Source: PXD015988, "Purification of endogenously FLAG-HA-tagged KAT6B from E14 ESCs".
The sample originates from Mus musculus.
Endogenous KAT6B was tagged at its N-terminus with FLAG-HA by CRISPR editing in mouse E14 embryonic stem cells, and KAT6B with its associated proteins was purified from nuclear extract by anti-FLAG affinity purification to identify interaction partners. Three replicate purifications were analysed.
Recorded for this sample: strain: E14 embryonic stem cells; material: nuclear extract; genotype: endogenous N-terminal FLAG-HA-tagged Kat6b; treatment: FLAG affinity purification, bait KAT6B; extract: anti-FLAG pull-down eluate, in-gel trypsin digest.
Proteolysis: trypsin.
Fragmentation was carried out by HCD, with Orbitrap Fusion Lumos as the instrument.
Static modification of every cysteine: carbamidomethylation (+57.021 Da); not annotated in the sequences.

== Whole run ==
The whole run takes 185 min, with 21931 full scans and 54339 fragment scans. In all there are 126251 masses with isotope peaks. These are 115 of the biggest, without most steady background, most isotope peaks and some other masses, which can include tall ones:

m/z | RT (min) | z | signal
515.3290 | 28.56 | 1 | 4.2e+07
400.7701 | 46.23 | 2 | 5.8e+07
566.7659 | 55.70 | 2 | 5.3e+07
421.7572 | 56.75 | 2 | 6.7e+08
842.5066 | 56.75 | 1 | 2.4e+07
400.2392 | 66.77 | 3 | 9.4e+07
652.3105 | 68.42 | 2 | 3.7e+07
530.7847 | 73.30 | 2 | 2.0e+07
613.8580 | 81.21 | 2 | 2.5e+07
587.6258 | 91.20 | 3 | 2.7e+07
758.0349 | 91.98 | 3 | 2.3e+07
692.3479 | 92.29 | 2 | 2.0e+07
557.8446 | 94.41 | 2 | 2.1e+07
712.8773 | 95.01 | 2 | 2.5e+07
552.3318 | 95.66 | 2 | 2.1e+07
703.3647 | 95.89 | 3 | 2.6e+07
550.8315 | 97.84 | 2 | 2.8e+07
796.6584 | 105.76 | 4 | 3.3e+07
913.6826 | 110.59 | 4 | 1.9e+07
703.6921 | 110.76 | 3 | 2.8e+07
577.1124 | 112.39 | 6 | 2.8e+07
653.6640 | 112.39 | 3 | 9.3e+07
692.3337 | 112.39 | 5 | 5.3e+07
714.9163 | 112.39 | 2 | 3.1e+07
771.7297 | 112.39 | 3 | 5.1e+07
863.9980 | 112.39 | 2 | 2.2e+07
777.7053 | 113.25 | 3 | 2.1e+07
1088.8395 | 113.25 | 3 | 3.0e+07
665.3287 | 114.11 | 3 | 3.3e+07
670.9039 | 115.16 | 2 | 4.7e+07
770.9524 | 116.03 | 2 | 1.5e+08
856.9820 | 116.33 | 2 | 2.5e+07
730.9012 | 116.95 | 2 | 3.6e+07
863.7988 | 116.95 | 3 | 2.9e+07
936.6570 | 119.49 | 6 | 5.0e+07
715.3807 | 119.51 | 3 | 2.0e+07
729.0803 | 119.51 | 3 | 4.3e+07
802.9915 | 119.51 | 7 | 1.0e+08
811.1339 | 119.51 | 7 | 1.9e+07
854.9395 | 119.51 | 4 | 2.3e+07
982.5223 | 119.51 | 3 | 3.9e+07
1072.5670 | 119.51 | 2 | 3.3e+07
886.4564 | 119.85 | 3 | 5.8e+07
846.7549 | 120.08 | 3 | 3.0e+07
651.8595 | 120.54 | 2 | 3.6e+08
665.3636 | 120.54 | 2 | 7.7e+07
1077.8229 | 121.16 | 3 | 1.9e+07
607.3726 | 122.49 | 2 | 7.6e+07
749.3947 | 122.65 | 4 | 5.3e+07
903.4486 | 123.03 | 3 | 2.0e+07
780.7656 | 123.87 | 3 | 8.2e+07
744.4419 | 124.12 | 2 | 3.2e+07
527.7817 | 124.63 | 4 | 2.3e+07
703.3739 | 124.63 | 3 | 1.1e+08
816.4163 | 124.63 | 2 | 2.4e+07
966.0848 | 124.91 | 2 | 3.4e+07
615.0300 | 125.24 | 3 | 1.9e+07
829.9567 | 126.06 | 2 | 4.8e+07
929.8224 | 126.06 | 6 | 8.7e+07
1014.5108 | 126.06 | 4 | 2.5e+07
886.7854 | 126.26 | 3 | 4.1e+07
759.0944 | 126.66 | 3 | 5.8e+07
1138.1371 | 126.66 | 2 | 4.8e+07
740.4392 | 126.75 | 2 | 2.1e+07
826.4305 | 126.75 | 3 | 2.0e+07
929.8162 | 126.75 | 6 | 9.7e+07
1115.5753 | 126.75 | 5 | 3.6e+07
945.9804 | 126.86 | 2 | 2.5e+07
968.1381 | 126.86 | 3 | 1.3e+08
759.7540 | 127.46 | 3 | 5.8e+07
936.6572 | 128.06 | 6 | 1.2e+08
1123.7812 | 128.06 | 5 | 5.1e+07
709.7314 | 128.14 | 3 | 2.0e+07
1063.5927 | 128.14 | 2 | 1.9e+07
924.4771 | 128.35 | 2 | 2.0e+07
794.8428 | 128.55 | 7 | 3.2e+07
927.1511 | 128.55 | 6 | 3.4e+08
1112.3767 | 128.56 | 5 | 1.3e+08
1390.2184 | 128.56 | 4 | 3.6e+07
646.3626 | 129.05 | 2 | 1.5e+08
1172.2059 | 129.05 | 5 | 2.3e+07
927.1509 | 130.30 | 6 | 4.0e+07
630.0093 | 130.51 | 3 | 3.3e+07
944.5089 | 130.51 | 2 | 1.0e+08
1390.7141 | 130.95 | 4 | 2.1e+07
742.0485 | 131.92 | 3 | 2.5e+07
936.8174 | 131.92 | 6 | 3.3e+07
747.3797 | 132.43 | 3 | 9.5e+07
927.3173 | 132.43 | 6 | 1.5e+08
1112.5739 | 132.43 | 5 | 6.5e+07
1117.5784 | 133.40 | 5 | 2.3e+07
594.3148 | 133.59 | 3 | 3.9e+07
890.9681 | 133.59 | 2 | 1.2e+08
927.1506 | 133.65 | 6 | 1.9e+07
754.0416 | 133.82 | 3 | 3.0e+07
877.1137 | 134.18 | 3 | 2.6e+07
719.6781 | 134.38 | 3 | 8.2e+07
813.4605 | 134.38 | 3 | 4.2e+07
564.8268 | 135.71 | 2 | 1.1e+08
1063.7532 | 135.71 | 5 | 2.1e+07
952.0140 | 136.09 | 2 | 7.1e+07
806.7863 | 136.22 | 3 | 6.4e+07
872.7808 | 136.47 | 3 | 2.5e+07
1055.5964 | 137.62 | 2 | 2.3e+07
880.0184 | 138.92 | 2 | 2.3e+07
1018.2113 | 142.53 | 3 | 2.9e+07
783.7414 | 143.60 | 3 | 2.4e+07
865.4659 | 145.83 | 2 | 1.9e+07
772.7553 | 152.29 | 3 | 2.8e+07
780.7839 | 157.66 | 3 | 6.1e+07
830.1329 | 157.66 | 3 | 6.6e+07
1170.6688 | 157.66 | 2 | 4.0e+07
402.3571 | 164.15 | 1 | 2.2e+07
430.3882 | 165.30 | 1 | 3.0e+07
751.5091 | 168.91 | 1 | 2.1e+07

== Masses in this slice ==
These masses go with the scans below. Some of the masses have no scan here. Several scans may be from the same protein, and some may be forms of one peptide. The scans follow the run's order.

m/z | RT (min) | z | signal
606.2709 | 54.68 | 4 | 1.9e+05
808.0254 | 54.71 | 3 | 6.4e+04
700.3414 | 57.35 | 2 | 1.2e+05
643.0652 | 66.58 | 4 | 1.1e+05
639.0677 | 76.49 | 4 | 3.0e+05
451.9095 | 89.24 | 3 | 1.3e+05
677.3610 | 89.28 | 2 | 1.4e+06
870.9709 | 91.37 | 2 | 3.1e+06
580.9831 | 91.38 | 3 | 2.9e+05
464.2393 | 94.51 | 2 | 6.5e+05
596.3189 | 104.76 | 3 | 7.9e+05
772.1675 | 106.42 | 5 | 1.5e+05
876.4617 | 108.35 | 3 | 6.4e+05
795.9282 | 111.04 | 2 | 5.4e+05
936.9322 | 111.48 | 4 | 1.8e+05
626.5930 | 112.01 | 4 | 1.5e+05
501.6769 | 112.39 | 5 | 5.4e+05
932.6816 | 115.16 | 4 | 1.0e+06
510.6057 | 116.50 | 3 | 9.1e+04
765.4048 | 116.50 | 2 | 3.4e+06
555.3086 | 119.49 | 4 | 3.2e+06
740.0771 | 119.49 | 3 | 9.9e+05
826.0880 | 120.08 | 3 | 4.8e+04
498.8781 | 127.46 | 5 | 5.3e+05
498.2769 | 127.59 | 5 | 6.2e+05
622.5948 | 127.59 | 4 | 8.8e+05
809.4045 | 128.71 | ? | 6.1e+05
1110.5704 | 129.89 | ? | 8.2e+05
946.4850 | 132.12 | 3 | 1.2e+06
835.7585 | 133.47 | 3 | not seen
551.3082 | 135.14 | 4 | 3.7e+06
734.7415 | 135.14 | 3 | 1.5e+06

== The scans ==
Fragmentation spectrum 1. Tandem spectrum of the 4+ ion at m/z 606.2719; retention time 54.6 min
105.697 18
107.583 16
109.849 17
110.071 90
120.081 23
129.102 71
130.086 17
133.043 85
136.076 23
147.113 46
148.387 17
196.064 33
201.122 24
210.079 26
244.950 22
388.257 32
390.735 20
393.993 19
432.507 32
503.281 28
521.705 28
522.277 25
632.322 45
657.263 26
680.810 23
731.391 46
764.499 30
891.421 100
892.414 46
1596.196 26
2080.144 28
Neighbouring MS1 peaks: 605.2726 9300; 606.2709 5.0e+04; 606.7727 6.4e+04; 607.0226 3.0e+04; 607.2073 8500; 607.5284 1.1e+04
Assignment: HKDNEDESSSTTSLCVEDIQK
Posterior probability: 90%
Close rivals: none found
Source protein: Lymphocyte-specific helicase (Hells, Q60848)
Interpreted peaks:
105.697 18 none
107.583 16 none
109.849 17 none
110.071 90 Imm-H
120.081 23 none
129.102 71 y1-H2O
130.086 17 y1-NH3
133.043 85 Imm-C(cam)
136.076 23 none
147.113 46 y1
148.387 17 none
196.064 33 none
201.122 24 internal-SL
210.079 26 none
244.950 22 none
388.257 32 y3
390.735 20 none
393.993 19 none
432.507 32 none
503.281 28 y4
521.705 28 b9^2
522.277 25 none
632.322 45 y5
657.263 26 b12-H2O^2
680.810 23 none
731.391 46 y6
764.499 30 none
891.421 100 y7
892.414 46 none
1596.196 26 none
2080.144 28 none

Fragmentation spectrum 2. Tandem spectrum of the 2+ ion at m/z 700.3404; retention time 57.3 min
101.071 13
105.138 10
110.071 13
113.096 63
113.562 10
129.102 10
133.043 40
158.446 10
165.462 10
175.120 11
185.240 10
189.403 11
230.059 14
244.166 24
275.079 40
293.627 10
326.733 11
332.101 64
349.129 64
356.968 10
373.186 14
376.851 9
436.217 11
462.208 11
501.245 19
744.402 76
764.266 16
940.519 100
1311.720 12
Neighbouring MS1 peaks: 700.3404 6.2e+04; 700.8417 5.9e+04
Assignment: CNGQPVPFQQPK
Posterior probability: 90%
Close rivals: none found
Source protein: Lymphocyte-specific helicase (Hells, Q60848)
Interpreted peaks:
101.071 13 Imm-Q
105.138 10 none
110.071 13 none
113.096 63 none
113.562 10 none
129.102 10 y1-H2O
133.043 40 a1
158.446 10 none
165.462 10 none
175.120 11 none
185.240 10 none
189.403 11 none
230.059 14 none
244.166 24 y2
275.079 40 b2
293.627 10 none
326.733 11 none
332.101 64 b3
349.129 64 none
356.968 10 none
373.186 14 internal-PFQ
376.851 9 none
436.217 11 none
462.208 11 none
501.245 19 internal-PFQQ
744.402 76 y6
764.266 16 none
940.519 100 y8
1311.720 12 none

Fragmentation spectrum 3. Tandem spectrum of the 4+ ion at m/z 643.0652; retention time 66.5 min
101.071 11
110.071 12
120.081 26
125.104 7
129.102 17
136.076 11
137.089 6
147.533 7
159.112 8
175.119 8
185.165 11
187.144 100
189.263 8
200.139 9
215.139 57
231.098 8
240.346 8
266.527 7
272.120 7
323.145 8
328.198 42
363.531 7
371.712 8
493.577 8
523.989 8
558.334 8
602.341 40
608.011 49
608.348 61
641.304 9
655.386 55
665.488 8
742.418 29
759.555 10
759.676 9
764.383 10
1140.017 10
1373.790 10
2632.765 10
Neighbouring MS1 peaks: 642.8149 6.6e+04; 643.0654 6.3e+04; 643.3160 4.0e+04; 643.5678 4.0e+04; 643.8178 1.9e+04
Assignment: TIANM[Oxidation]FGSCEKETVELSPTGRPK picked at isotope +1
Posterior probability: 60%
Close rivals: none of these, probability 40%
Source protein: Lymphocyte-specific helicase (Hells, Q60848), if the peptide is right
Interpreted peaks:
101.071 11 none
110.071 12 none
120.081 26 Imm-F
125.104 7 none
129.102 17 y1-H2O
136.076 11 none
137.089 6 none
147.533 7 none
159.112 8 none
175.119 8 none
185.165 11 none
187.144 100 a2
189.263 8 none
200.139 9 none
215.139 57 b2
231.098 8 internal-ET
240.346 8 none
266.527 7 none
272.120 7 none
323.145 8 none
328.198 42 y6^2
363.531 7 none
371.712 8 y7^2
493.577 8 none
523.989 8 none
558.334 8 y5
602.341 40 none
608.011 49 none
608.348 61 none
641.304 9 none
655.386 55 y6
665.488 8 none
742.418 29 y7
759.555 10 none
759.676 9 none
764.383 10 none
1140.017 10 none
1373.790 10 none
2632.765 10 none

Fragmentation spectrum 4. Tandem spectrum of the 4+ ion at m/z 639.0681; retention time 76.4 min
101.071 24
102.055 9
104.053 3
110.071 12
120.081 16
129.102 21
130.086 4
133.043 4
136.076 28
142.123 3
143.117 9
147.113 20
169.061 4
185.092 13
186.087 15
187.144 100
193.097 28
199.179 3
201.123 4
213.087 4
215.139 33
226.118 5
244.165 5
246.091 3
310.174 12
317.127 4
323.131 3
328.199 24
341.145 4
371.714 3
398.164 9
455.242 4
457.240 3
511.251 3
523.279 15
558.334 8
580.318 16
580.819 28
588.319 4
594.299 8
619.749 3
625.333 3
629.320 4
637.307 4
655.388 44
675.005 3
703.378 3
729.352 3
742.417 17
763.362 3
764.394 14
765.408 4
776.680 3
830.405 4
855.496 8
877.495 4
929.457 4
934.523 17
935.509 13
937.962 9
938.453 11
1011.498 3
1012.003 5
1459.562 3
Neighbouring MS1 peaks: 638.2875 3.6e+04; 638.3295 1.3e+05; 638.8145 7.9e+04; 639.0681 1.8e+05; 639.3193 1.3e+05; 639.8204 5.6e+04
Assignment: TIANMFGSCEKETVELSPTGRPK picked at isotope +1
Posterior probability: 90%
Close rivals: none found
Source protein: Lymphocyte-specific helicase (Hells, Q60848)
Interpreted peaks:
101.071 24 none
102.055 9 Imm-E
104.053 3 Imm-M
110.071 12 none
120.081 16 Imm-F
129.102 21 y1-H2O
130.086 4 y1-NH3
133.043 4 Imm-C(cam)
136.076 28 none
142.123 3 none
143.117 9 none
147.113 20 y1
169.061 4 none
185.092 13 internal-SP
186.087 15 internal-AN
187.144 100 a2
193.097 28 none
199.179 3 none
201.123 4 internal-TV
213.087 4 none
215.139 33 b2
226.118 5 none
244.165 5 y2
246.091 3 internal-NM
310.174 12 none
317.127 4 internal-ANM
323.131 3 none
328.199 24 y6^2
341.145 4 none
371.714 3 y7^2
398.164 9 none
455.242 4 none
457.240 3 none
511.251 3 none
523.279 15 none
558.334 8 y5
580.318 16 none
580.819 28 none
588.319 4 none
594.299 8 none
619.749 3 none
625.333 3 none
629.320 4 none
637.307 4 none
655.388 44 y6
675.005 3 none
703.378 3 none
729.352 3 none
742.417 17 y7
763.362 3 none
764.394 14 none
765.408 4 none
776.680 3 none
830.405 4 none
855.496 8 y8
877.495 4 none
929.457 4 y17-NH3^2
934.523 17 none
935.509 13 none
937.962 9 y17^2
938.453 11 none
1011.498 3 y18^2
1012.003 5 y18^2 13C
1459.562 3 none

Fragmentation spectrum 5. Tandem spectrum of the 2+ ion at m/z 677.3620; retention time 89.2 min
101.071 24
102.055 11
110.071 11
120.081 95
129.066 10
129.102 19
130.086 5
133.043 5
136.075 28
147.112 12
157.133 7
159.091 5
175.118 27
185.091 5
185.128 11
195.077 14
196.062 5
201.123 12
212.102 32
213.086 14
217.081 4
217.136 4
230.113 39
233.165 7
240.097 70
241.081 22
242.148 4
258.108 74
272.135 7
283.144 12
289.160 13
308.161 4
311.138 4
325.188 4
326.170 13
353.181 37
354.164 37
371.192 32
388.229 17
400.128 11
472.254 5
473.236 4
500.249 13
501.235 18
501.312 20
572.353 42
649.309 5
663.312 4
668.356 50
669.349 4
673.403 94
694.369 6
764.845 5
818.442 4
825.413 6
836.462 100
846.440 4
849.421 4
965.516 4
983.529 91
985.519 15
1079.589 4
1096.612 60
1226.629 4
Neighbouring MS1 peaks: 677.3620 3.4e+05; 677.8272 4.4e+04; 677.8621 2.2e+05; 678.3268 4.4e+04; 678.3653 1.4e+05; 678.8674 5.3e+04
Assignment: QEIFYTAIVNR
Posterior probability: 99%
Close rivals: none found
Source protein: Lymphocyte-specific helicase (Hells, Q60848)
Interpreted peaks:
101.071 24 a1
102.055 11 Imm-E
110.071 11 none
120.081 95 Imm-F
129.066 10 none
129.102 19 none
130.086 5 none
133.043 5 none
136.075 28 Imm-Y
147.112 12 none
157.133 7 internal-AI-CO
159.091 5 none
175.118 27 y1
185.091 5 none
185.128 11 internal-AI
195.077 14 none
196.062 5 none
201.123 12 none
212.102 32 none
213.086 14 none
217.081 4 none
217.136 4 none
230.113 39 a2
233.165 7 none
240.097 70 b2-H2O
241.081 22 b2-NH3
242.148 4 none
258.108 74 b2
272.135 7 y2-NH3
283.144 12 internal-FY-CO
289.160 13 y2
308.161 4 none
311.138 4 internal-FY
325.188 4 none
326.170 13 none
353.181 37 b3-H2O
354.164 37 b3-NH3
371.192 32 b3
388.229 17 y3
400.128 11 none
472.254 5 none
473.236 4 none
500.249 13 b4-H2O
501.235 18 b4-NH3
501.312 20 y4
572.353 42 y5
649.309 5 none
663.312 4 b5-H2O
668.356 50 precursor-H2O^2
669.349 4 none
673.403 94 y6
694.369 6 none
764.845 5 none
818.442 4 none
825.413 6 none
836.462 100 y7
846.440 4 none
849.421 4 none
965.516 4 y8-H2O
983.529 91 y8
985.519 15 none
1079.589 4 y9-NH3
1096.612 60 y9
1226.629 4 none

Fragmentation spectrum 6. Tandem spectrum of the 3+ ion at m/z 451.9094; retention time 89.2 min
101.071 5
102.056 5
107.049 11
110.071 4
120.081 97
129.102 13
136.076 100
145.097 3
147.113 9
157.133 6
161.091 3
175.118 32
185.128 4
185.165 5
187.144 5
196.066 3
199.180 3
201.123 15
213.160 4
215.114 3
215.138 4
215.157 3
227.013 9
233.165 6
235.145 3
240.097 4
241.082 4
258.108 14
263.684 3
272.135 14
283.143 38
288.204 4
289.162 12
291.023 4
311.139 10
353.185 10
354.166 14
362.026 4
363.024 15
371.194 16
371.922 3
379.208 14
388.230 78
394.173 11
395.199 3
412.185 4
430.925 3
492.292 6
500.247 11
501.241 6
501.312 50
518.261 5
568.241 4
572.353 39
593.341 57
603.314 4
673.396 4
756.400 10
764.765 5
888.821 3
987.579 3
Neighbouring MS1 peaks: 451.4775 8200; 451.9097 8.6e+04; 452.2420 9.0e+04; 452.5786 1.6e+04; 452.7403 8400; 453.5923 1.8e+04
The same neutral mass as scan 5, in a different charge state and at about the same time. Recurring here: that scan's b2, b3, y1, y2, y3, y4, y5 and y6.
Assignment: QEIFYTAIVNR
Posterior probability: 99%
Close rivals: none found
Source protein: Lymphocyte-specific helicase (Hells, Q60848)
Interpreted peaks:
101.071 5 a1
102.056 5 Imm-E
107.049 11 none
110.071 4 none
120.081 97 Imm-F
129.102 13 none
136.076 100 Imm-Y
145.097 3 none
147.113 9 none
157.133 6 internal-AI-CO
161.091 3 none
175.118 32 y1
185.128 4 internal-AI
185.165 5 internal-IV-CO
187.144 5 none
196.066 3 none
199.180 3 none
201.123 15 none
213.160 4 internal-IV
215.114 3 none
215.138 4 none
215.157 3 none
227.013 9 none
233.165 6 none
235.145 3 none
240.097 4 b2-H2O
241.082 4 b2-NH3
258.108 14 b2
263.684 3 none
272.135 14 y2-NH3
283.143 38 none
288.204 4 none
289.162 12 y2
291.023 4 none
311.139 10 none
353.185 10 b3-H2O
354.166 14 b3-NH3
362.026 4 none
363.024 15 none
371.194 16 b3
371.922 3 none
379.208 14 none
388.230 78 y3
394.173 11 none
395.199 3 none
412.185 4 none
430.925 3 none
492.292 6 none
500.247 11 b4-H2O
501.241 6 none
501.312 50 y4
518.261 5 b4
568.241 4 none
572.353 39 y5
593.341 57 none
603.314 4 none
673.396 4 y6
756.400 10 none
764.765 5 none
888.821 3 none
987.579 3 none
Likely interfering peptide: FYTLFGR (2+), giving b2 311.139, y3 379.208, b3 412.185, y4 492.292, y5 593.341, y6 756.400

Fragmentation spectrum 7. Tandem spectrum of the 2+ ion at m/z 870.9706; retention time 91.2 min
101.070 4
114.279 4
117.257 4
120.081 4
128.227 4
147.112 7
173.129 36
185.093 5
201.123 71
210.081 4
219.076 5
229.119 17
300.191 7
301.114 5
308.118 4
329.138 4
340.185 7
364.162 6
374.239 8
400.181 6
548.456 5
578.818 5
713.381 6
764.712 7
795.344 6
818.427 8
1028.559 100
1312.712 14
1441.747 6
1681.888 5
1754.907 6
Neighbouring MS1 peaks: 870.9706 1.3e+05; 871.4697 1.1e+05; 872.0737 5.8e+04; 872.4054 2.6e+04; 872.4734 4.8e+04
Assignment: TVVEGNIPIESEVNLK
Posterior probability: 90%
Close rivals: none found
Source protein: Lymphocyte-specific helicase (Hells, Q60848)
Interpreted peaks:
101.070 4 none
114.279 4 none
117.257 4 none
120.081 4 none
128.227 4 none
147.112 7 y1
173.129 36 a2
185.093 5 none
201.123 71 b2
210.081 4 none
219.076 5 none
229.119 17 internal-VE
300.191 7 b3
301.114 5 internal-EGN
308.118 4 none
329.138 4 none
340.185 7 internal-PIE
364.162 6 none
374.239 8 y3
400.181 6 internal-VEGN
548.456 5 none
578.818 5 none
713.381 6 b7
764.712 7 none
795.344 6 none
818.427 8 y7
1028.559 100 y9
1312.712 14 y12
1441.747 6 y13
1681.888 5 none
1754.907 6 none

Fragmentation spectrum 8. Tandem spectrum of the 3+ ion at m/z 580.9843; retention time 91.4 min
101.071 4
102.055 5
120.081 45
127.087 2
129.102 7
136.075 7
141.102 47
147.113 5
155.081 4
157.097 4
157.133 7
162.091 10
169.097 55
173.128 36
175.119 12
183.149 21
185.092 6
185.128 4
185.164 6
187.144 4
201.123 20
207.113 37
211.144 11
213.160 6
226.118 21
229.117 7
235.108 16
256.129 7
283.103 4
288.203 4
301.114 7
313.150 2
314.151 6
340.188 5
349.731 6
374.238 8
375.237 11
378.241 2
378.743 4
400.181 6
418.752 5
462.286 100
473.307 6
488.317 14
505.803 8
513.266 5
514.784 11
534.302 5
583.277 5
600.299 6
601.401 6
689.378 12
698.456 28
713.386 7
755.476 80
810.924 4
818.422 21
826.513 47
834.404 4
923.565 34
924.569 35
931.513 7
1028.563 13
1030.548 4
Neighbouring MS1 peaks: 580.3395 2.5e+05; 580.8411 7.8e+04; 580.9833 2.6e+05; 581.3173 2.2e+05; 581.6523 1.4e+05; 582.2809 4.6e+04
Same neutral mass as scan 7, at another charge and at about the same time. The peaks in common include that scan's b2, b7, y1, y3, y7 and y9.
Assignment: TVVEGNIPIESEVNLK
Posterior probability: 99%
Close rivals: none found
Source protein: Lymphocyte-specific helicase (Hells, Q60848)
Interpreted peaks:
101.071 4 none
102.055 5 Imm-E
120.081 45 none
127.087 2 none
129.102 7 y1-H2O
136.075 7 none
141.102 47 none
147.113 5 y1
155.081 4 none
157.097 4 none
157.133 7 none
162.091 10 none
169.097 55 none
173.128 36 a2
175.119 12 none
183.149 21 none
185.092 6 none
185.128 4 none
185.164 6 none
187.144 4 none
201.123 20 b2
207.113 37 none
211.144 11 none
213.160 6 none
226.118 21 none
229.117 7 none
235.108 16 none
256.129 7 none
283.103 4 none
288.203 4 none
301.114 7 none
313.150 2 none
314.151 6 none
340.188 5 none
349.731 6 none
374.238 8 y3
375.237 11 none
378.241 2 none
378.743 4 none
400.181 6 none
418.752 5 none
462.286 100 none
473.307 6 y4
488.317 14 none
505.803 8 none
513.266 5 none
514.784 11 y9^2
534.302 5 none
583.277 5 b6-NH3
600.299 6 b6
601.401 6 none
689.378 12 y6
698.456 28 none
713.386 7 b7
755.476 80 none
810.924 4 none
818.422 21 y7
826.513 47 none
834.404 4 none
923.565 34 none
924.569 35 none
931.513 7 y8
1028.563 13 y9
1030.548 4 none

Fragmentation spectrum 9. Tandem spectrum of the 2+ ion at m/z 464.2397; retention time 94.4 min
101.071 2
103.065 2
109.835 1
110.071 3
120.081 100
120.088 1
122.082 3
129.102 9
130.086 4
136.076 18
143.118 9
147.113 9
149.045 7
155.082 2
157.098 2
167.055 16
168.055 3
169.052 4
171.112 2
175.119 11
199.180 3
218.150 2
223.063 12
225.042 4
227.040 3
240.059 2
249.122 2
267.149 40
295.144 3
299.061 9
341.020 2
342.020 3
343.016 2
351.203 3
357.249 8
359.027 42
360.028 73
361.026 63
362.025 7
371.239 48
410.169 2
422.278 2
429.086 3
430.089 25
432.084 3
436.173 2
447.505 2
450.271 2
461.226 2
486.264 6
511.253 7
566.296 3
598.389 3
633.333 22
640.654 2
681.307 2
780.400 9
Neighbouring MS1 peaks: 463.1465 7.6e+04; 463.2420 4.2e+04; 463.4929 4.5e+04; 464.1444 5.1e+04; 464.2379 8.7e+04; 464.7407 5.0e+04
Assignment: FFFDPVR
Posterior probability: 98%
Close rivals: none found
Source protein: Lymphocyte-specific helicase (Hells, Q60848)
Interpreted peaks:
101.071 2 none
103.065 2 none
109.835 1 none
110.071 3 none
120.081 100 Imm-F
120.088 1 none
122.082 3 none
129.102 9 none
130.086 4 none
136.076 18 none
143.118 9 none
147.113 9 none
149.045 7 none
155.082 2 none
157.098 2 none
167.055 16 none
168.055 3 none
169.052 4 none
171.112 2 none
175.119 11 y1
199.180 3 none
218.150 2 none
223.063 12 none
225.042 4 none
227.040 3 none
240.059 2 none
249.122 2 none
267.149 40 a2
295.144 3 b2
299.061 9 none
341.020 2 none
342.020 3 none
343.016 2 none
351.203 3 none
357.249 8 none
359.027 42 none
360.028 73 none
361.026 63 none
362.025 7 none
371.239 48 y3
410.169 2 internal-FFD
422.278 2 none
429.086 3 none
430.089 25 none
432.084 3 none
436.173 2 none
447.505 2 none
450.271 2 none
461.226 2 none
486.264 6 y4
511.253 7 none
566.296 3 none
598.389 3 none
633.333 22 y5
640.654 2 none
681.307 2 none
780.400 9 y6

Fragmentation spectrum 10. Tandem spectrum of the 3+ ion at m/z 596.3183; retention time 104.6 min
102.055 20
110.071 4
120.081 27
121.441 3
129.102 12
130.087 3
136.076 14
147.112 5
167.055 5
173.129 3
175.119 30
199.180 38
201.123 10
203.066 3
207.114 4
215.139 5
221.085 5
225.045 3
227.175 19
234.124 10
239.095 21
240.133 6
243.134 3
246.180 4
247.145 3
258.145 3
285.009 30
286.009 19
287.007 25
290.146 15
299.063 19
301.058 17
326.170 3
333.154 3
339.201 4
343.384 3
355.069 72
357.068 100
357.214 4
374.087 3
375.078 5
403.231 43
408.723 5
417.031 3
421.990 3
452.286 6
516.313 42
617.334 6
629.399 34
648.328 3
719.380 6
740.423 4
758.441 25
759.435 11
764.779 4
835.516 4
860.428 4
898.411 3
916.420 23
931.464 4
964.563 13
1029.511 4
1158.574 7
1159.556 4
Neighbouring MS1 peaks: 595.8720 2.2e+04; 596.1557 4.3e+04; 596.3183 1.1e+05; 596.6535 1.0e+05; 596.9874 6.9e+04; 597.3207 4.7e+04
Assignment: EKVISDEDLELLLDR
Posterior probability: 99%
Close rivals: none found
Source protein: Lymphocyte-specific helicase (Hells, Q60848)
Interpreted peaks:
102.055 20 a1
110.071 4 none
120.081 27 none
121.441 3 none
129.102 12 none
130.087 3 none
136.076 14 none
147.112 5 none
167.055 5 none
173.129 3 none
175.119 30 y1
199.180 38 none
201.123 10 none
203.066 3 none
207.114 4 none
215.139 5 none
221.085 5 none
225.045 3 none
227.175 19 none
234.124 10 none
239.095 21 none
240.133 6 b2-H2O
243.134 3 none
246.180 4 none
247.145 3 none
258.145 3 b2
285.009 30 none
286.009 19 none
287.007 25 none
290.146 15 y2
299.063 19 none
301.058 17 none
326.170 3 none
333.154 3 none
339.201 4 b3-H2O
343.384 3 none
355.069 72 none
357.068 100 none
357.214 4 b3
374.087 3 none
375.078 5 none
403.231 43 y3
408.723 5 none
417.031 3 none
421.990 3 none
452.286 6 b4-H2O
516.313 42 y4
617.334 6 none
629.399 34 y5
648.328 3 none
719.380 6 none
740.423 4 y6-H2O
758.441 25 y6
759.435 11 none
764.779 4 none
835.516 4 none
860.428 4 none
898.411 3 b8-H2O
916.420 23 b8
931.464 4 none
964.563 13 none
1029.511 4 b9
1158.574 7 none
1159.556 4 none

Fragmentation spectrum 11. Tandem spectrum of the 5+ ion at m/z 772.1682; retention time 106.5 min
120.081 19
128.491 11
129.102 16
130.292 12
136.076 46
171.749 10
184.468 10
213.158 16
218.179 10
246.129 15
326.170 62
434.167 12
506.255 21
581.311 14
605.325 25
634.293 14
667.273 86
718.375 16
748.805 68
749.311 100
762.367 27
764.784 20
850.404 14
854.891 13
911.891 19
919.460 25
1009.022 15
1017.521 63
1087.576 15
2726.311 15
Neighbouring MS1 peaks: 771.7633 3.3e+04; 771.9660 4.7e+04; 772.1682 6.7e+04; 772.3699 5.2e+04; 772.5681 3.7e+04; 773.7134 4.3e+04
Assignment: KCCNHPYMIEYPIDPVTQEFKIDEELVTNSGK picked at isotope +2
Posterior probability: 60%
Close rivals: none of these, probability 40%
Source protein: Lymphocyte-specific helicase (Hells, Q60848), if the peptide is right
Interpreted peaks:
120.081 19 Imm-F
128.491 11 none
129.102 16 y1-H2O
130.292 12 none
136.076 46 Imm-Y
171.749 10 none
184.468 10 none
213.158 16 internal-LV
218.179 10 none
246.129 15 none
326.170 62 internal-PID
434.167 12 none
506.255 21 y5
581.311 14 none
605.325 25 y6
634.293 14 none
667.273 86 b10^2
718.375 16 none
748.805 68 b11^2
749.311 100 b11^2 13C
762.367 27 none
764.784 20 none
850.404 14 none
854.891 13 none
911.891 19 none
919.460 25 y16^2
1009.022 15 none
1017.521 63 y18^2
1087.576 15 none
2726.311 15 none

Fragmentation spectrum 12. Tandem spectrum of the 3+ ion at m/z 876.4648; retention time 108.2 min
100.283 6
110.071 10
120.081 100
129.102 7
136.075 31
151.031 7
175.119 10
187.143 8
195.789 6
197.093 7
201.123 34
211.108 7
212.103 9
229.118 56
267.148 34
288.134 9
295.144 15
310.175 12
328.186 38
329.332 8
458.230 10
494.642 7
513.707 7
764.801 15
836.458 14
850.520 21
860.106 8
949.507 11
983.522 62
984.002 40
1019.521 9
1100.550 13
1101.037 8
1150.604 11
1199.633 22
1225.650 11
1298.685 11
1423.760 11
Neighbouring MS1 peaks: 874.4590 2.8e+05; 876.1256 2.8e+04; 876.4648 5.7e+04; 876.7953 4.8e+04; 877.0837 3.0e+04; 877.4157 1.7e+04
Assignment: EVVVYAPLCNKQEIFYTAIVNR picked at isotope +1
Posterior probability: 40%
Close rivals: EVVVYAPLCN[Deamidated]KQEIFYTAIVNR, probability 35%; EVVVYAPLCNKQ[Deamidated]EIFYTAIVNR, probability 10%
Either deamidation, or the instrument picked a heavier isotope.
Source protein: Lymphocyte-specific helicase (Hells, Q60848)
Interpreted peaks (first sequence):
100.283 6 none
110.071 10 none
120.081 100 Imm-F
129.102 7 none
136.075 31 Imm-Y
151.031 7 none
175.119 10 y1
187.143 8 none
195.789 6 none
197.093 7 none
201.123 34 a2
211.108 7 b2-H2O
212.103 9 none
229.118 56 b2
267.148 34 none
288.134 9 none
295.144 15 none
310.175 12 b3-H2O
328.186 38 b3
329.332 8 none
458.230 10 none
494.642 7 none
513.707 7 none
764.801 15 none
836.458 14 y7
850.520 21 none
860.106 8 none
949.507 11 none
983.522 62 y8
984.002 40 none
1019.521 9 b17-NH3^2
1100.550 13 y18^2
1101.037 8 none
1150.604 11 none
1199.633 22 y20^2
1225.650 11 y10
1298.685 11 none
1423.760 11 none

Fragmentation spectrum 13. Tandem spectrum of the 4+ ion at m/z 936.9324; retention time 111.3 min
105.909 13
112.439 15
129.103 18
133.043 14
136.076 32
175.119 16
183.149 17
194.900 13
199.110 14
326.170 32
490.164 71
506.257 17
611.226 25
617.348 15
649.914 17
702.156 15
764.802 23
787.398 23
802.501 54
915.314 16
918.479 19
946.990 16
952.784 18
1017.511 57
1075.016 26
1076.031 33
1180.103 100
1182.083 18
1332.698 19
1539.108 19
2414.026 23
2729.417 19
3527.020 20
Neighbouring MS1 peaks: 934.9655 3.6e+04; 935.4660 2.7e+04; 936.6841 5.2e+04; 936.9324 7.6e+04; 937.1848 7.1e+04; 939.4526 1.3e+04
Assignment: CCNHPYM[Oxidation]IEYPIDPVTQEFKIDEELVTNSGK picked at isotope +2
Posterior probability: 60%
Close rivals: none of these, probability 40%
Source protein: Lymphocyte-specific helicase (Hells, Q60848), if the peptide is right
Interpreted peaks:
105.909 13 none
112.439 15 none
129.103 18 y1-H2O
133.043 14 a1
136.076 32 Imm-Y
175.119 16 none
183.149 17 none
194.900 13 none
199.110 14 none
326.170 32 internal-PID
490.164 71 b7^2
506.257 17 y5
611.226 25 b9^2
617.348 15 none
649.914 17 none
702.156 15 none
764.802 23 none
787.398 23 none
802.501 54 none
915.314 16 none
918.479 19 none
946.990 16 none
952.784 18 none
1017.511 57 none
1075.016 26 none
1076.031 33 none
1180.103 100 y21^2
1182.083 18 none
1332.698 19 y12
1539.108 19 none
2414.026 23 none
2729.417 19 none
3527.020 20 none

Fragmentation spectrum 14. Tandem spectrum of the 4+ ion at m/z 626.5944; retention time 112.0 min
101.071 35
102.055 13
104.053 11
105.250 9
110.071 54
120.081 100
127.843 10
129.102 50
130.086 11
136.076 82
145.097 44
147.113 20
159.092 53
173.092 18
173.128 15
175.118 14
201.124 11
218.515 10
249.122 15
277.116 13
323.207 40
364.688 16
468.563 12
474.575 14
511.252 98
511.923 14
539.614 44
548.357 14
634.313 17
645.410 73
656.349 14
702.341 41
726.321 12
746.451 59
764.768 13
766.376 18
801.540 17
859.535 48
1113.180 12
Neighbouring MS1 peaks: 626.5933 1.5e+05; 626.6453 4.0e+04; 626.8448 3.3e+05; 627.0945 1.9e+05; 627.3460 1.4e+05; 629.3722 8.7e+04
Assignment: EREQNVLHM[Oxidation]LHQILTPFLLR
Posterior probability: 90%
Close rivals: none found
Source protein: Lymphocyte-specific helicase (Hells, Q60848)
Interpreted peaks:
101.071 35 Imm-Q
102.055 13 a1
104.053 11 Imm-M
105.250 9 none
110.071 54 Imm-H
120.081 100 Imm-F
127.843 10 none
129.102 50 none
130.086 11 none
136.076 82 none
145.097 44 none
147.113 20 none
159.092 53 none
173.092 18 none
173.128 15 none
175.118 14 y1
201.124 11 none
218.515 10 none
249.122 15 none
277.116 13 none
323.207 40 y5^2
364.688 16 none
468.563 12 b11^3
474.575 14 none
511.252 98 b12^3
511.923 14 none
539.614 44 none
548.357 14 y4
634.313 17 none
645.410 73 y5
656.349 14 none
702.341 41 b11^2
726.321 12 none
746.451 59 y6
764.768 13 none
766.376 18 b12^2
801.540 17 none
859.535 48 y7
1113.180 12 none

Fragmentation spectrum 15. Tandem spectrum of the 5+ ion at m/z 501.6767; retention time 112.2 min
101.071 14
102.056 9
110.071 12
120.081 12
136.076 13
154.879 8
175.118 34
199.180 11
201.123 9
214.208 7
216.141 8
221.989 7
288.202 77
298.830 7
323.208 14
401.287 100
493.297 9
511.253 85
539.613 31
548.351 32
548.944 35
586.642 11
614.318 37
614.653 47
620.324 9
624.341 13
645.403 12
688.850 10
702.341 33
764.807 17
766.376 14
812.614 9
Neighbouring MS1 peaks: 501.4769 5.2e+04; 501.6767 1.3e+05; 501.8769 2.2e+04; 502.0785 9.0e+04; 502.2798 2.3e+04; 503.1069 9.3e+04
Assignment: EREQNVLHM[Oxidation]LHQILTPFLLR picked at isotope +1
Posterior probability: 90%
Close rivals: none found
Source protein: Lymphocyte-specific helicase (Hells, Q60848)
Interpreted peaks:
101.071 14 Imm-Q
102.056 9 a1
110.071 12 Imm-H
120.081 12 Imm-F
136.076 13 none
154.879 8 none
175.118 34 y1
199.180 11 none
201.123 9 none
214.208 7 none
216.141 8 none
221.989 7 none
288.202 77 y2
298.830 7 none
323.208 14 y5^2
401.287 100 y3
493.297 9 none
511.253 85 b12^3
539.613 31 none
548.351 32 y4
548.944 35 b13^3
586.642 11 b14^3
614.318 37 none
614.653 47 none
620.324 9 b15^3
624.341 13 none
645.403 12 y5
688.850 10 none
702.341 33 b11^2
764.807 17 none
766.376 14 b12^2
812.614 9 none

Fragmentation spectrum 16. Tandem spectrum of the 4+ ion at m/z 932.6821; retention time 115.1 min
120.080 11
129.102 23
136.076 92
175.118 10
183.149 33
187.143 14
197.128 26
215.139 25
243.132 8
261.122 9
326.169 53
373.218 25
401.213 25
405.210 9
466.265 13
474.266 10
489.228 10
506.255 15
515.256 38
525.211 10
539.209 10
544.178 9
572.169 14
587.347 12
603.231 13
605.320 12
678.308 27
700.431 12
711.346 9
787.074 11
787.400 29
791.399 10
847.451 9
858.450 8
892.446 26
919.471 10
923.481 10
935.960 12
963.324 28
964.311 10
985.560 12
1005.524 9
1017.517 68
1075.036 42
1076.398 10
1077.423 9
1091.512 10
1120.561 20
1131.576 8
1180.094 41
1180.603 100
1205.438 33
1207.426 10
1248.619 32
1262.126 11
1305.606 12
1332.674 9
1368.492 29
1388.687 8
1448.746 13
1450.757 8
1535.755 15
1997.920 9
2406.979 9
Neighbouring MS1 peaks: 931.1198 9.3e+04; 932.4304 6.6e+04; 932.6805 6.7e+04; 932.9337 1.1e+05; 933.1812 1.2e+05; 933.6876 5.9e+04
Assignment: CCNHPYMIEYPIDPVTQEFKIDEELVTNSGK picked at isotope +1
Posterior probability: 90%
Close rivals: none found
Source protein: Lymphocyte-specific helicase (Hells, Q60848)
Interpreted peaks:
120.080 11 Imm-F
129.102 23 y1-H2O
136.076 92 Imm-Y
175.118 10 none
183.149 33 none
187.143 14 none
197.128 26 none
215.139 25 none
243.132 8 none
261.122 9 none
326.169 53 internal-PID
373.218 25 none
401.213 25 none
405.210 9 y4
466.265 13 none
474.266 10 none
489.228 10 y5-NH3
506.255 15 y5
515.256 38 none
525.211 10 none
539.209 10 none
544.178 9 none
572.169 14 b4
587.347 12 none
603.231 13 b9^2
605.320 12 y6
678.308 27 none
700.431 12 none
711.346 9 none
787.074 11 y21^3
787.400 29 none
791.399 10 none
847.451 9 y8
858.450 8 none
892.446 26 none
919.471 10 y16^2
923.481 10 none
935.960 12 none
963.324 28 b7
964.311 10 none
985.560 12 none
1005.524 9 none
1017.517 68 y18^2
1075.036 42 y19^2
1076.398 10 b8
1077.423 9 none
1091.512 10 y10
1120.561 20 none
1131.576 8 y20^2
1180.094 41 y21^2
1180.603 100 y21^2 13C
1205.438 33 b9
1207.426 10 none
1248.619 32 none
1262.126 11 none
1305.606 12 none
1332.674 9 none
1368.492 29 b10
1388.687 8 none
1448.746 13 none
1450.757 8 none
1535.755 15 none
1997.920 9 none
2406.979 9 none

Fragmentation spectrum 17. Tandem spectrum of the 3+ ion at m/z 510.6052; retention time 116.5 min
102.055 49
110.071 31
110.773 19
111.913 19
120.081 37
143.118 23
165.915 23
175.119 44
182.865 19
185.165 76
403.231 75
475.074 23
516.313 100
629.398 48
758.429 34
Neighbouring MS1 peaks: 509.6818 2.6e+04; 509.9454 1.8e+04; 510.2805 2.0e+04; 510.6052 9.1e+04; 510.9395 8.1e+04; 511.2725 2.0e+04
Against scan 10, this peptide measures about 257.14 Da lighter. Shared peaks include that scan's y1, y3, y4 and y5.
Assignment: VISDEDLELLLDR
Posterior probability: 90%
Close rivals: none found
Source protein: Lymphocyte-specific helicase (Hells, Q60848)
Interpreted peaks:
102.055 49 Imm-E
110.071 31 none
110.773 19 none
111.913 19 none
120.081 37 none
143.118 23 none
165.915 23 none
175.119 44 y1
182.865 19 none
185.165 76 a2
403.231 75 y3
475.074 23 none
516.313 100 y4
629.398 48 y5
758.429 34 none

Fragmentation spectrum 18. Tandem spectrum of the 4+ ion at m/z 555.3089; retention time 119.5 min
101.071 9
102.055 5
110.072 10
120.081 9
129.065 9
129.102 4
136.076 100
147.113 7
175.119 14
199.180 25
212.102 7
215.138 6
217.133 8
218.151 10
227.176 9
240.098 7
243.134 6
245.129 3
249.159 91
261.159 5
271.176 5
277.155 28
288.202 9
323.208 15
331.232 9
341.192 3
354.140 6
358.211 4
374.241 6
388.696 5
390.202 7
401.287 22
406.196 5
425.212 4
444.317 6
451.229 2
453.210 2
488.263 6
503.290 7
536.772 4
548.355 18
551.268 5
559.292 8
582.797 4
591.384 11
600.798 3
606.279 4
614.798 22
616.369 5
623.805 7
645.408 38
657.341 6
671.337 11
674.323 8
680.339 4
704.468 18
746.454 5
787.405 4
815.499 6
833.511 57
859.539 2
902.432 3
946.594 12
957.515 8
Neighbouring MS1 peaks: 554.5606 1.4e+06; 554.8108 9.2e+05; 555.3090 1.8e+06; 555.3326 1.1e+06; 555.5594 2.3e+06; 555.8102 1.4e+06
Compared with scan 14, the neutral mass is about 285.14 Da lighter. Shared peaks include that scan's y1, y4, y5, y5^2, y6 and y7. Moved by the same mass, divided by the ion's charge: that scan's b12^2 to 623.805 (b10^2 here).
Assignment: EQNVLHM[Oxidation]LHQILTPFLLR
Posterior probability: 99%
Close rivals: none found
Source protein: Lymphocyte-specific helicase (Hells, Q60848)
Interpreted peaks:
101.071 9 Imm-Q
102.055 5 a1
110.072 10 Imm-H
120.081 9 Imm-F
129.065 9 none
129.102 4 none
136.076 100 none
147.113 7 none
175.119 14 y1
199.180 25 none
212.102 7 none
215.138 6 none
217.133 8 none
218.151 10 none
227.176 9 none
240.098 7 b2-H2O
243.134 6 none
245.129 3 none
249.159 91 none
261.159 5 none
271.176 5 y2-NH3
277.155 28 none
288.202 9 y2
323.208 15 y5^2
331.232 9 none
341.192 3 none
354.140 6 b3-H2O
358.211 4 internal-PFL
374.241 6 internal-FLL
388.696 5 none
390.202 7 none
401.287 22 y3
406.196 5 none
425.212 4 none
444.317 6 none
451.229 2 none
453.210 2 b4-H2O
488.263 6 none
503.290 7 none
536.772 4 none
548.355 18 y4
551.268 5 b9-NH3^2
559.292 8 none
582.797 4 none
591.384 11 none
600.798 3 none
606.279 4 none
614.798 22 b10-H2O^2
616.369 5 y15^3
623.805 7 b10^2
645.408 38 y5
657.341 6 none
671.337 11 b11-H2O^2
674.323 8 none
680.339 4 b11^2
704.468 18 none
746.454 5 y6
787.405 4 b13^2
815.499 6 none
833.511 57 none
859.539 2 y7
902.432 3 none
946.594 12 none
957.515 8 none
Likely interfering peptide: YLELFLLAK (2+), giving y1 147.113, y2 218.151, b2 277.155, y3 331.232, b3 406.196, y4 444.317, y5 591.384, y6 704.468, y7 833.511, y8 946.594

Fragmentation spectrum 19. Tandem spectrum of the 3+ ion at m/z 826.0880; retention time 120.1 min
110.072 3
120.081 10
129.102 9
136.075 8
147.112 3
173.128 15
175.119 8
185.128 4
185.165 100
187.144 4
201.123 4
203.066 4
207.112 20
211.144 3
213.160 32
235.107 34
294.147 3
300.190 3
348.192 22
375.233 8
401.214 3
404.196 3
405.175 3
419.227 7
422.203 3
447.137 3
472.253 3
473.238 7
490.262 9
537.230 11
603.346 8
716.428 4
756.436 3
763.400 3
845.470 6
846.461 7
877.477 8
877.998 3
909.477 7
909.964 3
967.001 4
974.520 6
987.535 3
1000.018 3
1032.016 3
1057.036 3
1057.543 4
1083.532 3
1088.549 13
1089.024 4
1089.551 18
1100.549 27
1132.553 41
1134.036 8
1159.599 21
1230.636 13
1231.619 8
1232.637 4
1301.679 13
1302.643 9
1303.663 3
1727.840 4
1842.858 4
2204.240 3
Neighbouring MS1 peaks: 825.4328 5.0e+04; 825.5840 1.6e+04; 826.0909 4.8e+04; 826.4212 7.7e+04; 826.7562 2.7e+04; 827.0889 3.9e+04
Assignment: VISDEDLELLLDRSDLIDQM[Oxidation]K
Posterior probability: 90%
Close rivals: none found
Source protein: Lymphocyte-specific helicase (Hells, Q60848)
Interpreted peaks:
110.072 3 none
120.081 10 none
129.102 9 y1-H2O
136.075 8 none
147.112 3 y1
173.128 15 none
175.119 8 none
185.128 4 none
185.165 100 a2
187.144 4 none
201.123 4 none
203.066 4 none
207.112 20 none
211.144 3 none
213.160 32 b2
235.107 34 none
294.147 3 y2
300.190 3 b3
348.192 22 none
375.233 8 none
401.214 3 none
404.196 3 y3-H2O
405.175 3 y3-NH3
419.227 7 none
422.203 3 y3
447.137 3 none
472.253 3 none
473.238 7 none
490.262 9 none
537.230 11 y4
603.346 8 none
716.428 4 none
756.436 3 none
763.400 3 y6
845.470 6 none
846.461 7 none
877.477 8 none
877.998 3 none
909.477 7 y15^2
909.964 3 none
967.001 4 y16^2
974.520 6 none
987.535 3 none
1000.018 3 none
1032.016 3 none
1057.036 3 y18-CH4SO^2
1057.543 4 y18-CH4SO^2 13C
1083.532 3 b19-NH3^2
1088.549 13 none
1089.024 4 y18^2
1089.551 18 none
1100.549 27 y19-CH4SO^2
1132.553 41 y19^2
1134.036 8 none
1159.599 21 none
1230.636 13 none
1231.619 8 none
1232.637 4 none
1301.679 13 none
1302.643 9 none
1303.663 3 none
1727.840 4 none
1842.858 4 none
2204.240 3 none
Likely interfering peptide: SFLAAANEEILDSLR (2+), giving y1 175.119, b2 235.107, b3 348.192, y3 375.233, b4 419.227, b5 490.262, y5 603.346, y6 716.428, y7 845.470, y9 1088.549, b11 1159.599

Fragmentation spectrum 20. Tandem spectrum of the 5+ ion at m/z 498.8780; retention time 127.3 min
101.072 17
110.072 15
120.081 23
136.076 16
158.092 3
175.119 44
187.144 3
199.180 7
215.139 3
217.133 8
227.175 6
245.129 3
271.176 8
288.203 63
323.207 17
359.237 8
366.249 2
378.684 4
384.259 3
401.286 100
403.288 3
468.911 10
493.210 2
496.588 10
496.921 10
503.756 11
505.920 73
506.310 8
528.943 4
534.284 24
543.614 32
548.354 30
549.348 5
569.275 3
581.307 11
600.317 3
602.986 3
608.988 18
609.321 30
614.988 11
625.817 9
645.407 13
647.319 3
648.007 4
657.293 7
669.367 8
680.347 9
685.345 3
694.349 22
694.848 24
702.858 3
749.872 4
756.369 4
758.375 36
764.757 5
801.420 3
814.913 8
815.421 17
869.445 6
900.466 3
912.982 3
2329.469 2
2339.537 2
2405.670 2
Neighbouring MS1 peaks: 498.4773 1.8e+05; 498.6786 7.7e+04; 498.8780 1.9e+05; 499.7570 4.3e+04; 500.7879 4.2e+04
Assignment: EREQNVLHMLHQILTPFLLR picked at isotope +3
Posterior probability: 99%
Close rivals: none found
Source protein: Lymphocyte-specific helicase (Hells, Q60848)
Interpreted peaks:
101.072 17 Imm-Q
110.072 15 Imm-H
120.081 23 Imm-F
136.076 16 none
158.092 3 y1-NH3
175.119 44 y1
187.144 3 internal-LT-CO
199.180 7 internal-IL-CO
215.139 3 internal-LT
217.133 8 none
227.175 6 internal-IL
245.129 3 internal-ML
271.176 8 y2-NH3
288.203 63 y2
323.207 17 y5^2
359.237 8 none
366.249 2 none
378.684 4 b6^2
384.259 3 y3-NH3
401.286 100 y3
403.288 3 none
468.911 10 none
493.210 2 none
496.588 10 none
496.921 10 none
503.756 11 b8^2
505.920 73 b12^3
506.310 8 none
528.943 4 none
534.284 24 none
543.614 32 b13^3
548.354 30 y4
549.348 5 none
569.275 3 b9^2
581.307 11 b14^3
600.317 3 none
602.986 3 none
608.988 18 none
609.321 30 none
614.988 11 b15^3
625.817 9 b10^2
645.407 13 y5
647.319 3 none
648.007 4 none
657.293 7 b5
669.367 8 none
680.347 9 none
685.345 3 b11-H2O^2
694.349 22 b11^2
694.848 24 b11^2 13C
702.858 3 none
749.872 4 none
756.369 4 b6
758.375 36 b12^2
764.757 5 none
801.420 3 none
814.913 8 b13^2
815.421 17 b13^2 13C
869.445 6 b7
900.466 3 none
912.982 3 b15-H2O^2
2329.469 2 none
2339.537 2 none
2405.670 2 none

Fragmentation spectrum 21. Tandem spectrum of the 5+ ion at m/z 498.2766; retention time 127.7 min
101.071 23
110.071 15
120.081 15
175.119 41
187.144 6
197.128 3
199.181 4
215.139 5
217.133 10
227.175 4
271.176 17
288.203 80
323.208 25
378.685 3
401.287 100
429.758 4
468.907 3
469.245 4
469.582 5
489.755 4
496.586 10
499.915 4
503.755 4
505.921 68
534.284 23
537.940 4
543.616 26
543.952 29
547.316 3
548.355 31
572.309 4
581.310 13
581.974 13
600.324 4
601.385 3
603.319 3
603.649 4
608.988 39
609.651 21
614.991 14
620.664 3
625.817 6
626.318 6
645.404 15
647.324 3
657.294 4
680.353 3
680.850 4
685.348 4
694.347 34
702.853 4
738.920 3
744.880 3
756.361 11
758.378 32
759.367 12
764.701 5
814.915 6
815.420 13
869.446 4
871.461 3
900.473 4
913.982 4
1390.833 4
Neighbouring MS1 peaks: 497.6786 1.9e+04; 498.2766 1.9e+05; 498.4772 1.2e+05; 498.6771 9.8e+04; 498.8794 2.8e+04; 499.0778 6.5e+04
Against scan 14, this peptide measures about 16.00 Da lighter. Shared peaks include scan 14's y1, y4, y5 and y5^2. Moved by the same mass, divided by the ion's charge: scan 14's b11^2 to 694.347, b12^2 to 758.378, b12^3 to 505.921.
Assignment: EREQNVLHMLHQILTPFLLR
Posterior probability: 99%
Close rivals: none found
Source protein: Lymphocyte-specific helicase (Hells, Q60848)
Interpreted peaks:
101.071 23 Imm-Q
110.071 15 Imm-H
120.081 15 Imm-F
175.119 41 y1
187.144 6 internal-LT-CO
197.128 3 internal-LT-H2O
199.181 4 internal-IL-CO
215.139 5 internal-LT
217.133 10 none
227.175 4 internal-IL
271.176 17 y2-NH3
288.203 80 y2
323.208 25 y5^2
378.685 3 b6^2
401.287 100 y3
429.758 4 none
468.907 3 none
469.245 4 none
469.582 5 none
489.755 4 none
496.586 10 none
499.915 4 none
503.755 4 b8^2
505.921 68 b12^3
534.284 23 none
537.940 4 none
543.616 26 b13^3
543.952 29 b13^3 13C
547.316 3 none
548.355 31 y4
572.309 4 none
581.310 13 b14^3
581.974 13 none
600.324 4 none
601.385 3 none
603.319 3 none
603.649 4 none
608.988 39 none
609.651 21 none
614.991 14 b15^3
620.664 3 none
625.817 6 b10^2
626.318 6 b10^2 13C
645.404 15 y5
647.324 3 none
657.294 4 b5
680.353 3 none
680.850 4 none
685.348 4 b11-H2O^2
694.347 34 b11^2
702.853 4 none
738.920 3 none
744.880 3 none
756.361 11 b6
758.378 32 b12^2
759.367 12 none
764.701 5 none
814.915 6 b13^2
815.420 13 none
869.446 4 b7
871.461 3 b14^2
900.473 4 none
913.982 4 none
1390.833 4 none

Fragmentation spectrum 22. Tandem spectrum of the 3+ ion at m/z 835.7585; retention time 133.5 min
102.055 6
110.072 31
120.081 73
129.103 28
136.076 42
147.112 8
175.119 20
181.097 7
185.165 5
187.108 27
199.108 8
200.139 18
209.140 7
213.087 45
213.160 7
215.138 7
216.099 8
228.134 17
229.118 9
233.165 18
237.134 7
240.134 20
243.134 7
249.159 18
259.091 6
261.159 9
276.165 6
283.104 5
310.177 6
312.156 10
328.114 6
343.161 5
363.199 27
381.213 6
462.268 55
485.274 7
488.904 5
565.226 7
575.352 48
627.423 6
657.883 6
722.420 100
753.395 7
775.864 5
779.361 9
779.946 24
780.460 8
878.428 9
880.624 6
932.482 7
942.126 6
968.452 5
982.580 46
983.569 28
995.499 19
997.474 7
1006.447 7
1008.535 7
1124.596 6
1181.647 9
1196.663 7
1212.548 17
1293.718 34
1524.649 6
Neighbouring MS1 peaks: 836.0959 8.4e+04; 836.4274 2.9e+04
Assignment: EKNIYSFNTDPDVFLFLVSTR
Posterior probability: 99%
Close rivals: none found
Source protein: Lymphocyte-specific helicase (Hells, Q60848)
Interpreted peaks:
102.055 6 a1
110.072 31 none
120.081 73 Imm-F
129.103 28 none
136.076 42 Imm-Y
147.112 8 none
175.119 20 y1
181.097 7 none
185.165 5 internal-LV-CO
187.108 27 internal-VS
199.108 8 none
200.139 18 internal-NI-CO
209.140 7 none
213.087 45 internal-DP
213.160 7 internal-LV
215.138 7 none
216.099 8 internal-NT
228.134 17 internal-NI
229.118 9 none
233.165 18 internal-FL-CO
237.134 7 none
240.134 20 b2-H2O
243.134 7 none
249.159 18 none
259.091 6 none
261.159 9 internal-FL
276.165 6 y2
283.104 5 none
310.177 6 none
312.156 10 internal-PDV
328.114 6 internal-DPD
343.161 5 none
363.199 27 y3
381.213 6 none
462.268 55 y4
485.274 7 b4
488.904 5 none
565.226 7 none
575.352 48 y5
627.423 6 none
657.883 6 none
722.420 100 y6
753.395 7 none
775.864 5 none
779.361 9 none
779.946 24 none
780.460 8 none
878.428 9 none
880.624 6 none
932.482 7 none
942.126 6 none
968.452 5 none
982.580 46 y8
983.569 28 none
995.499 19 none
997.474 7 none
1006.447 7 none
1008.535 7 none
1124.596 6 none
1181.647 9 none
1196.663 7 y10
1212.548 17 b10
1293.718 34 y11
1524.649 6 none

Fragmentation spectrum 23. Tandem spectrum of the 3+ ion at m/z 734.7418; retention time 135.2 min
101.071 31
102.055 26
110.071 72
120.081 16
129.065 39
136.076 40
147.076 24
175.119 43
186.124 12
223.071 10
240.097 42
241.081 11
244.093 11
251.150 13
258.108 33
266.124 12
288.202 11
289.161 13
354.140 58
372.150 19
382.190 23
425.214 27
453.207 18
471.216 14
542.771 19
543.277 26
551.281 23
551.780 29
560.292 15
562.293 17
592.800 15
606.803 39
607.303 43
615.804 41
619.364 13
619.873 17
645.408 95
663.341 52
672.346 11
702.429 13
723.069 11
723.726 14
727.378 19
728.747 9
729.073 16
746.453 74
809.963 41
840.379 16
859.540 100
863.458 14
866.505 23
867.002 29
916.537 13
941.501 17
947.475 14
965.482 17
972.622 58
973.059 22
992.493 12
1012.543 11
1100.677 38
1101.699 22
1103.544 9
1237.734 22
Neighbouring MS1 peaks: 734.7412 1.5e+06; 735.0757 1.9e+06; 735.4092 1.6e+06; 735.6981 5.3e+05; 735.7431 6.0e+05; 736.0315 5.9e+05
Relative to scan 18, the neutral mass is about 16.00 Da lighter. Recurring here: scan 18's y1, y2, y5, y6 and y7. Moved by the same mass, divided by the ion's charge: that scan's b10^2 to 615.804, b11^2 to 672.346.
Assignment: EQNVLHMLHQILTPFLLR
Posterior probability: 99%
Close rivals: none found
Source protein: Lymphocyte-specific helicase (Hells, Q60848)
Interpreted peaks:
101.071 31 Imm-Q
102.055 26 a1
110.071 72 Imm-H
120.081 16 Imm-F
129.065 39 none
136.076 40 none
147.076 24 none
175.119 43 y1
186.124 12 none
223.071 10 none
240.097 42 b2-H2O
241.081 11 b2-NH3
244.093 11 none
251.150 13 internal-LH
258.108 33 b2
266.124 12 internal-HQ
288.202 11 y2
289.161 13 none
354.140 58 b3-H2O
372.150 19 b3
382.190 23 internal-LHM
425.214 27 none
453.207 18 b4-H2O
471.216 14 b4
542.771 19 b9-H2O^2
543.277 26 none
551.281 23 none
551.780 29 b9^2
560.292 15 none
562.293 17 none
592.800 15 none
606.803 39 b10-H2O^2
607.303 43 b10-H2O^2 13C
615.804 41 b10^2
619.364 13 none
619.873 17 none
645.408 95 y5
663.341 52 b11-H2O^2
672.346 11 b11^2
702.429 13 none
723.069 11 none
723.726 14 none
727.378 19 none
728.747 9 none
729.073 16 precursor-NH3^3
746.453 74 y6
809.963 41 y13^2
840.379 16 none
859.540 100 y7
863.458 14 none
866.505 23 y14^2
867.002 29 y14^2 13C
916.537 13 none
941.501 17 none
947.475 14 b8-H2O
965.482 17 b8
972.622 58 y8
973.059 22 y16^2
992.493 12 none
1012.543 11 none
1100.677 38 y9
1101.699 22 none
1103.544 9 none
1237.734 22 y10

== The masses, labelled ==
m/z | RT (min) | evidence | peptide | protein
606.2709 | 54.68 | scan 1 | HKDNEDESSSTTSLCVEDIQK | Hells
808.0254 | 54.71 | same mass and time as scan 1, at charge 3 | HKDNEDESSSTTSLCVEDIQK | Hells
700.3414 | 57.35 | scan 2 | CNGQPVPFQQPK | Hells
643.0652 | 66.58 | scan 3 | TIANM[Oxidation]FGSCEKETVELSPTGRPK picked at isotope +1 (uncertain) | Hells, if the peptide is right
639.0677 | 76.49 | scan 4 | TIANMFGSCEKETVELSPTGRPK picked at isotope +1 | Hells
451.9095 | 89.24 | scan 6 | QEIFYTAIVNR | Hells
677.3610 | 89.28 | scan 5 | QEIFYTAIVNR | Hells
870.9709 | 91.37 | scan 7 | TVVEGNIPIESEVNLK | Hells
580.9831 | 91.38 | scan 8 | TVVEGNIPIESEVNLK | Hells
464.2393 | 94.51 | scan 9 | FFFDPVR | Hells
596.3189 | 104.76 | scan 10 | EKVISDEDLELLLDR | Hells
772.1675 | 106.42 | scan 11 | KCCNHPYMIEYPIDPVTQEFKIDEELVTNSGK picked at isotope +2 (uncertain) | Hells, if the peptide is right
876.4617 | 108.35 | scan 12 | EVVVYAPLCNKQEIFYTAIVNR picked at isotope +1 (uncertain) | Hells
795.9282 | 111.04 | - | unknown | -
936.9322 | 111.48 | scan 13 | CCNHPYM[Oxidation]IEYPIDPVTQEFKIDEELVTNSGK picked at isotope +2 (uncertain) | Hells, if the peptide is right
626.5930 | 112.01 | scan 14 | EREQNVLHM[Oxidation]LHQILTPFLLR | Hells
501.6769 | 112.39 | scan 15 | EREQNVLHM[Oxidation]LHQILTPFLLR picked at isotope +1 | Hells
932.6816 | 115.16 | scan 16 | CCNHPYMIEYPIDPVTQEFKIDEELVTNSGK picked at isotope +1 | Hells
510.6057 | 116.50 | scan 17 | VISDEDLELLLDR | Hells
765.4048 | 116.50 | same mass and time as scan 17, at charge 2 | VISDEDLELLLDR | Hells
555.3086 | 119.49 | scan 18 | EQNVLHM[Oxidation]LHQILTPFLLR | Hells
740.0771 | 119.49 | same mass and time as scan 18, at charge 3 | EQNVLHM[Oxidation]LHQILTPFLLR | Hells
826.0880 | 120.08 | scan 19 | VISDEDLELLLDRSDLIDQM[Oxidation]K | Hells
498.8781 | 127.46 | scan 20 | EREQNVLHMLHQILTPFLLR picked at isotope +3 | Hells
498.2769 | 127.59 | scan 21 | EREQNVLHMLHQILTPFLLR | Hells
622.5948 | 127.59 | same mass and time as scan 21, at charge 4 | EREQNVLHMLHQILTPFLLR | Hells
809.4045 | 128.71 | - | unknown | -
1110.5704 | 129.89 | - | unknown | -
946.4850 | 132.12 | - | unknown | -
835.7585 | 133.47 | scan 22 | EKNIYSFNTDPDVFLFLVSTR | Hells
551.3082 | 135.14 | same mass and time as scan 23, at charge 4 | EQNVLHMLHQILTPFLLR | Hells
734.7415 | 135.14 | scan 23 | EQNVLHMLHQILTPFLLR | Hells

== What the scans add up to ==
- Scans 1, 2, 4, 5, 6, 7, 8, 9, 10, 12, 14, 15, 16, 17, 18, 19, 20, 21, 22 and 23: 14 peptides of Lymphocyte-specific helicase (Hells, Q60848). These scans cover residues 138-158, 180-186, 188-199, 414-433, 448-492, 527-542, 553-583, 638-658 and 772-794 of its 821 residues. Scans 3, 11 and 13 may belong here too.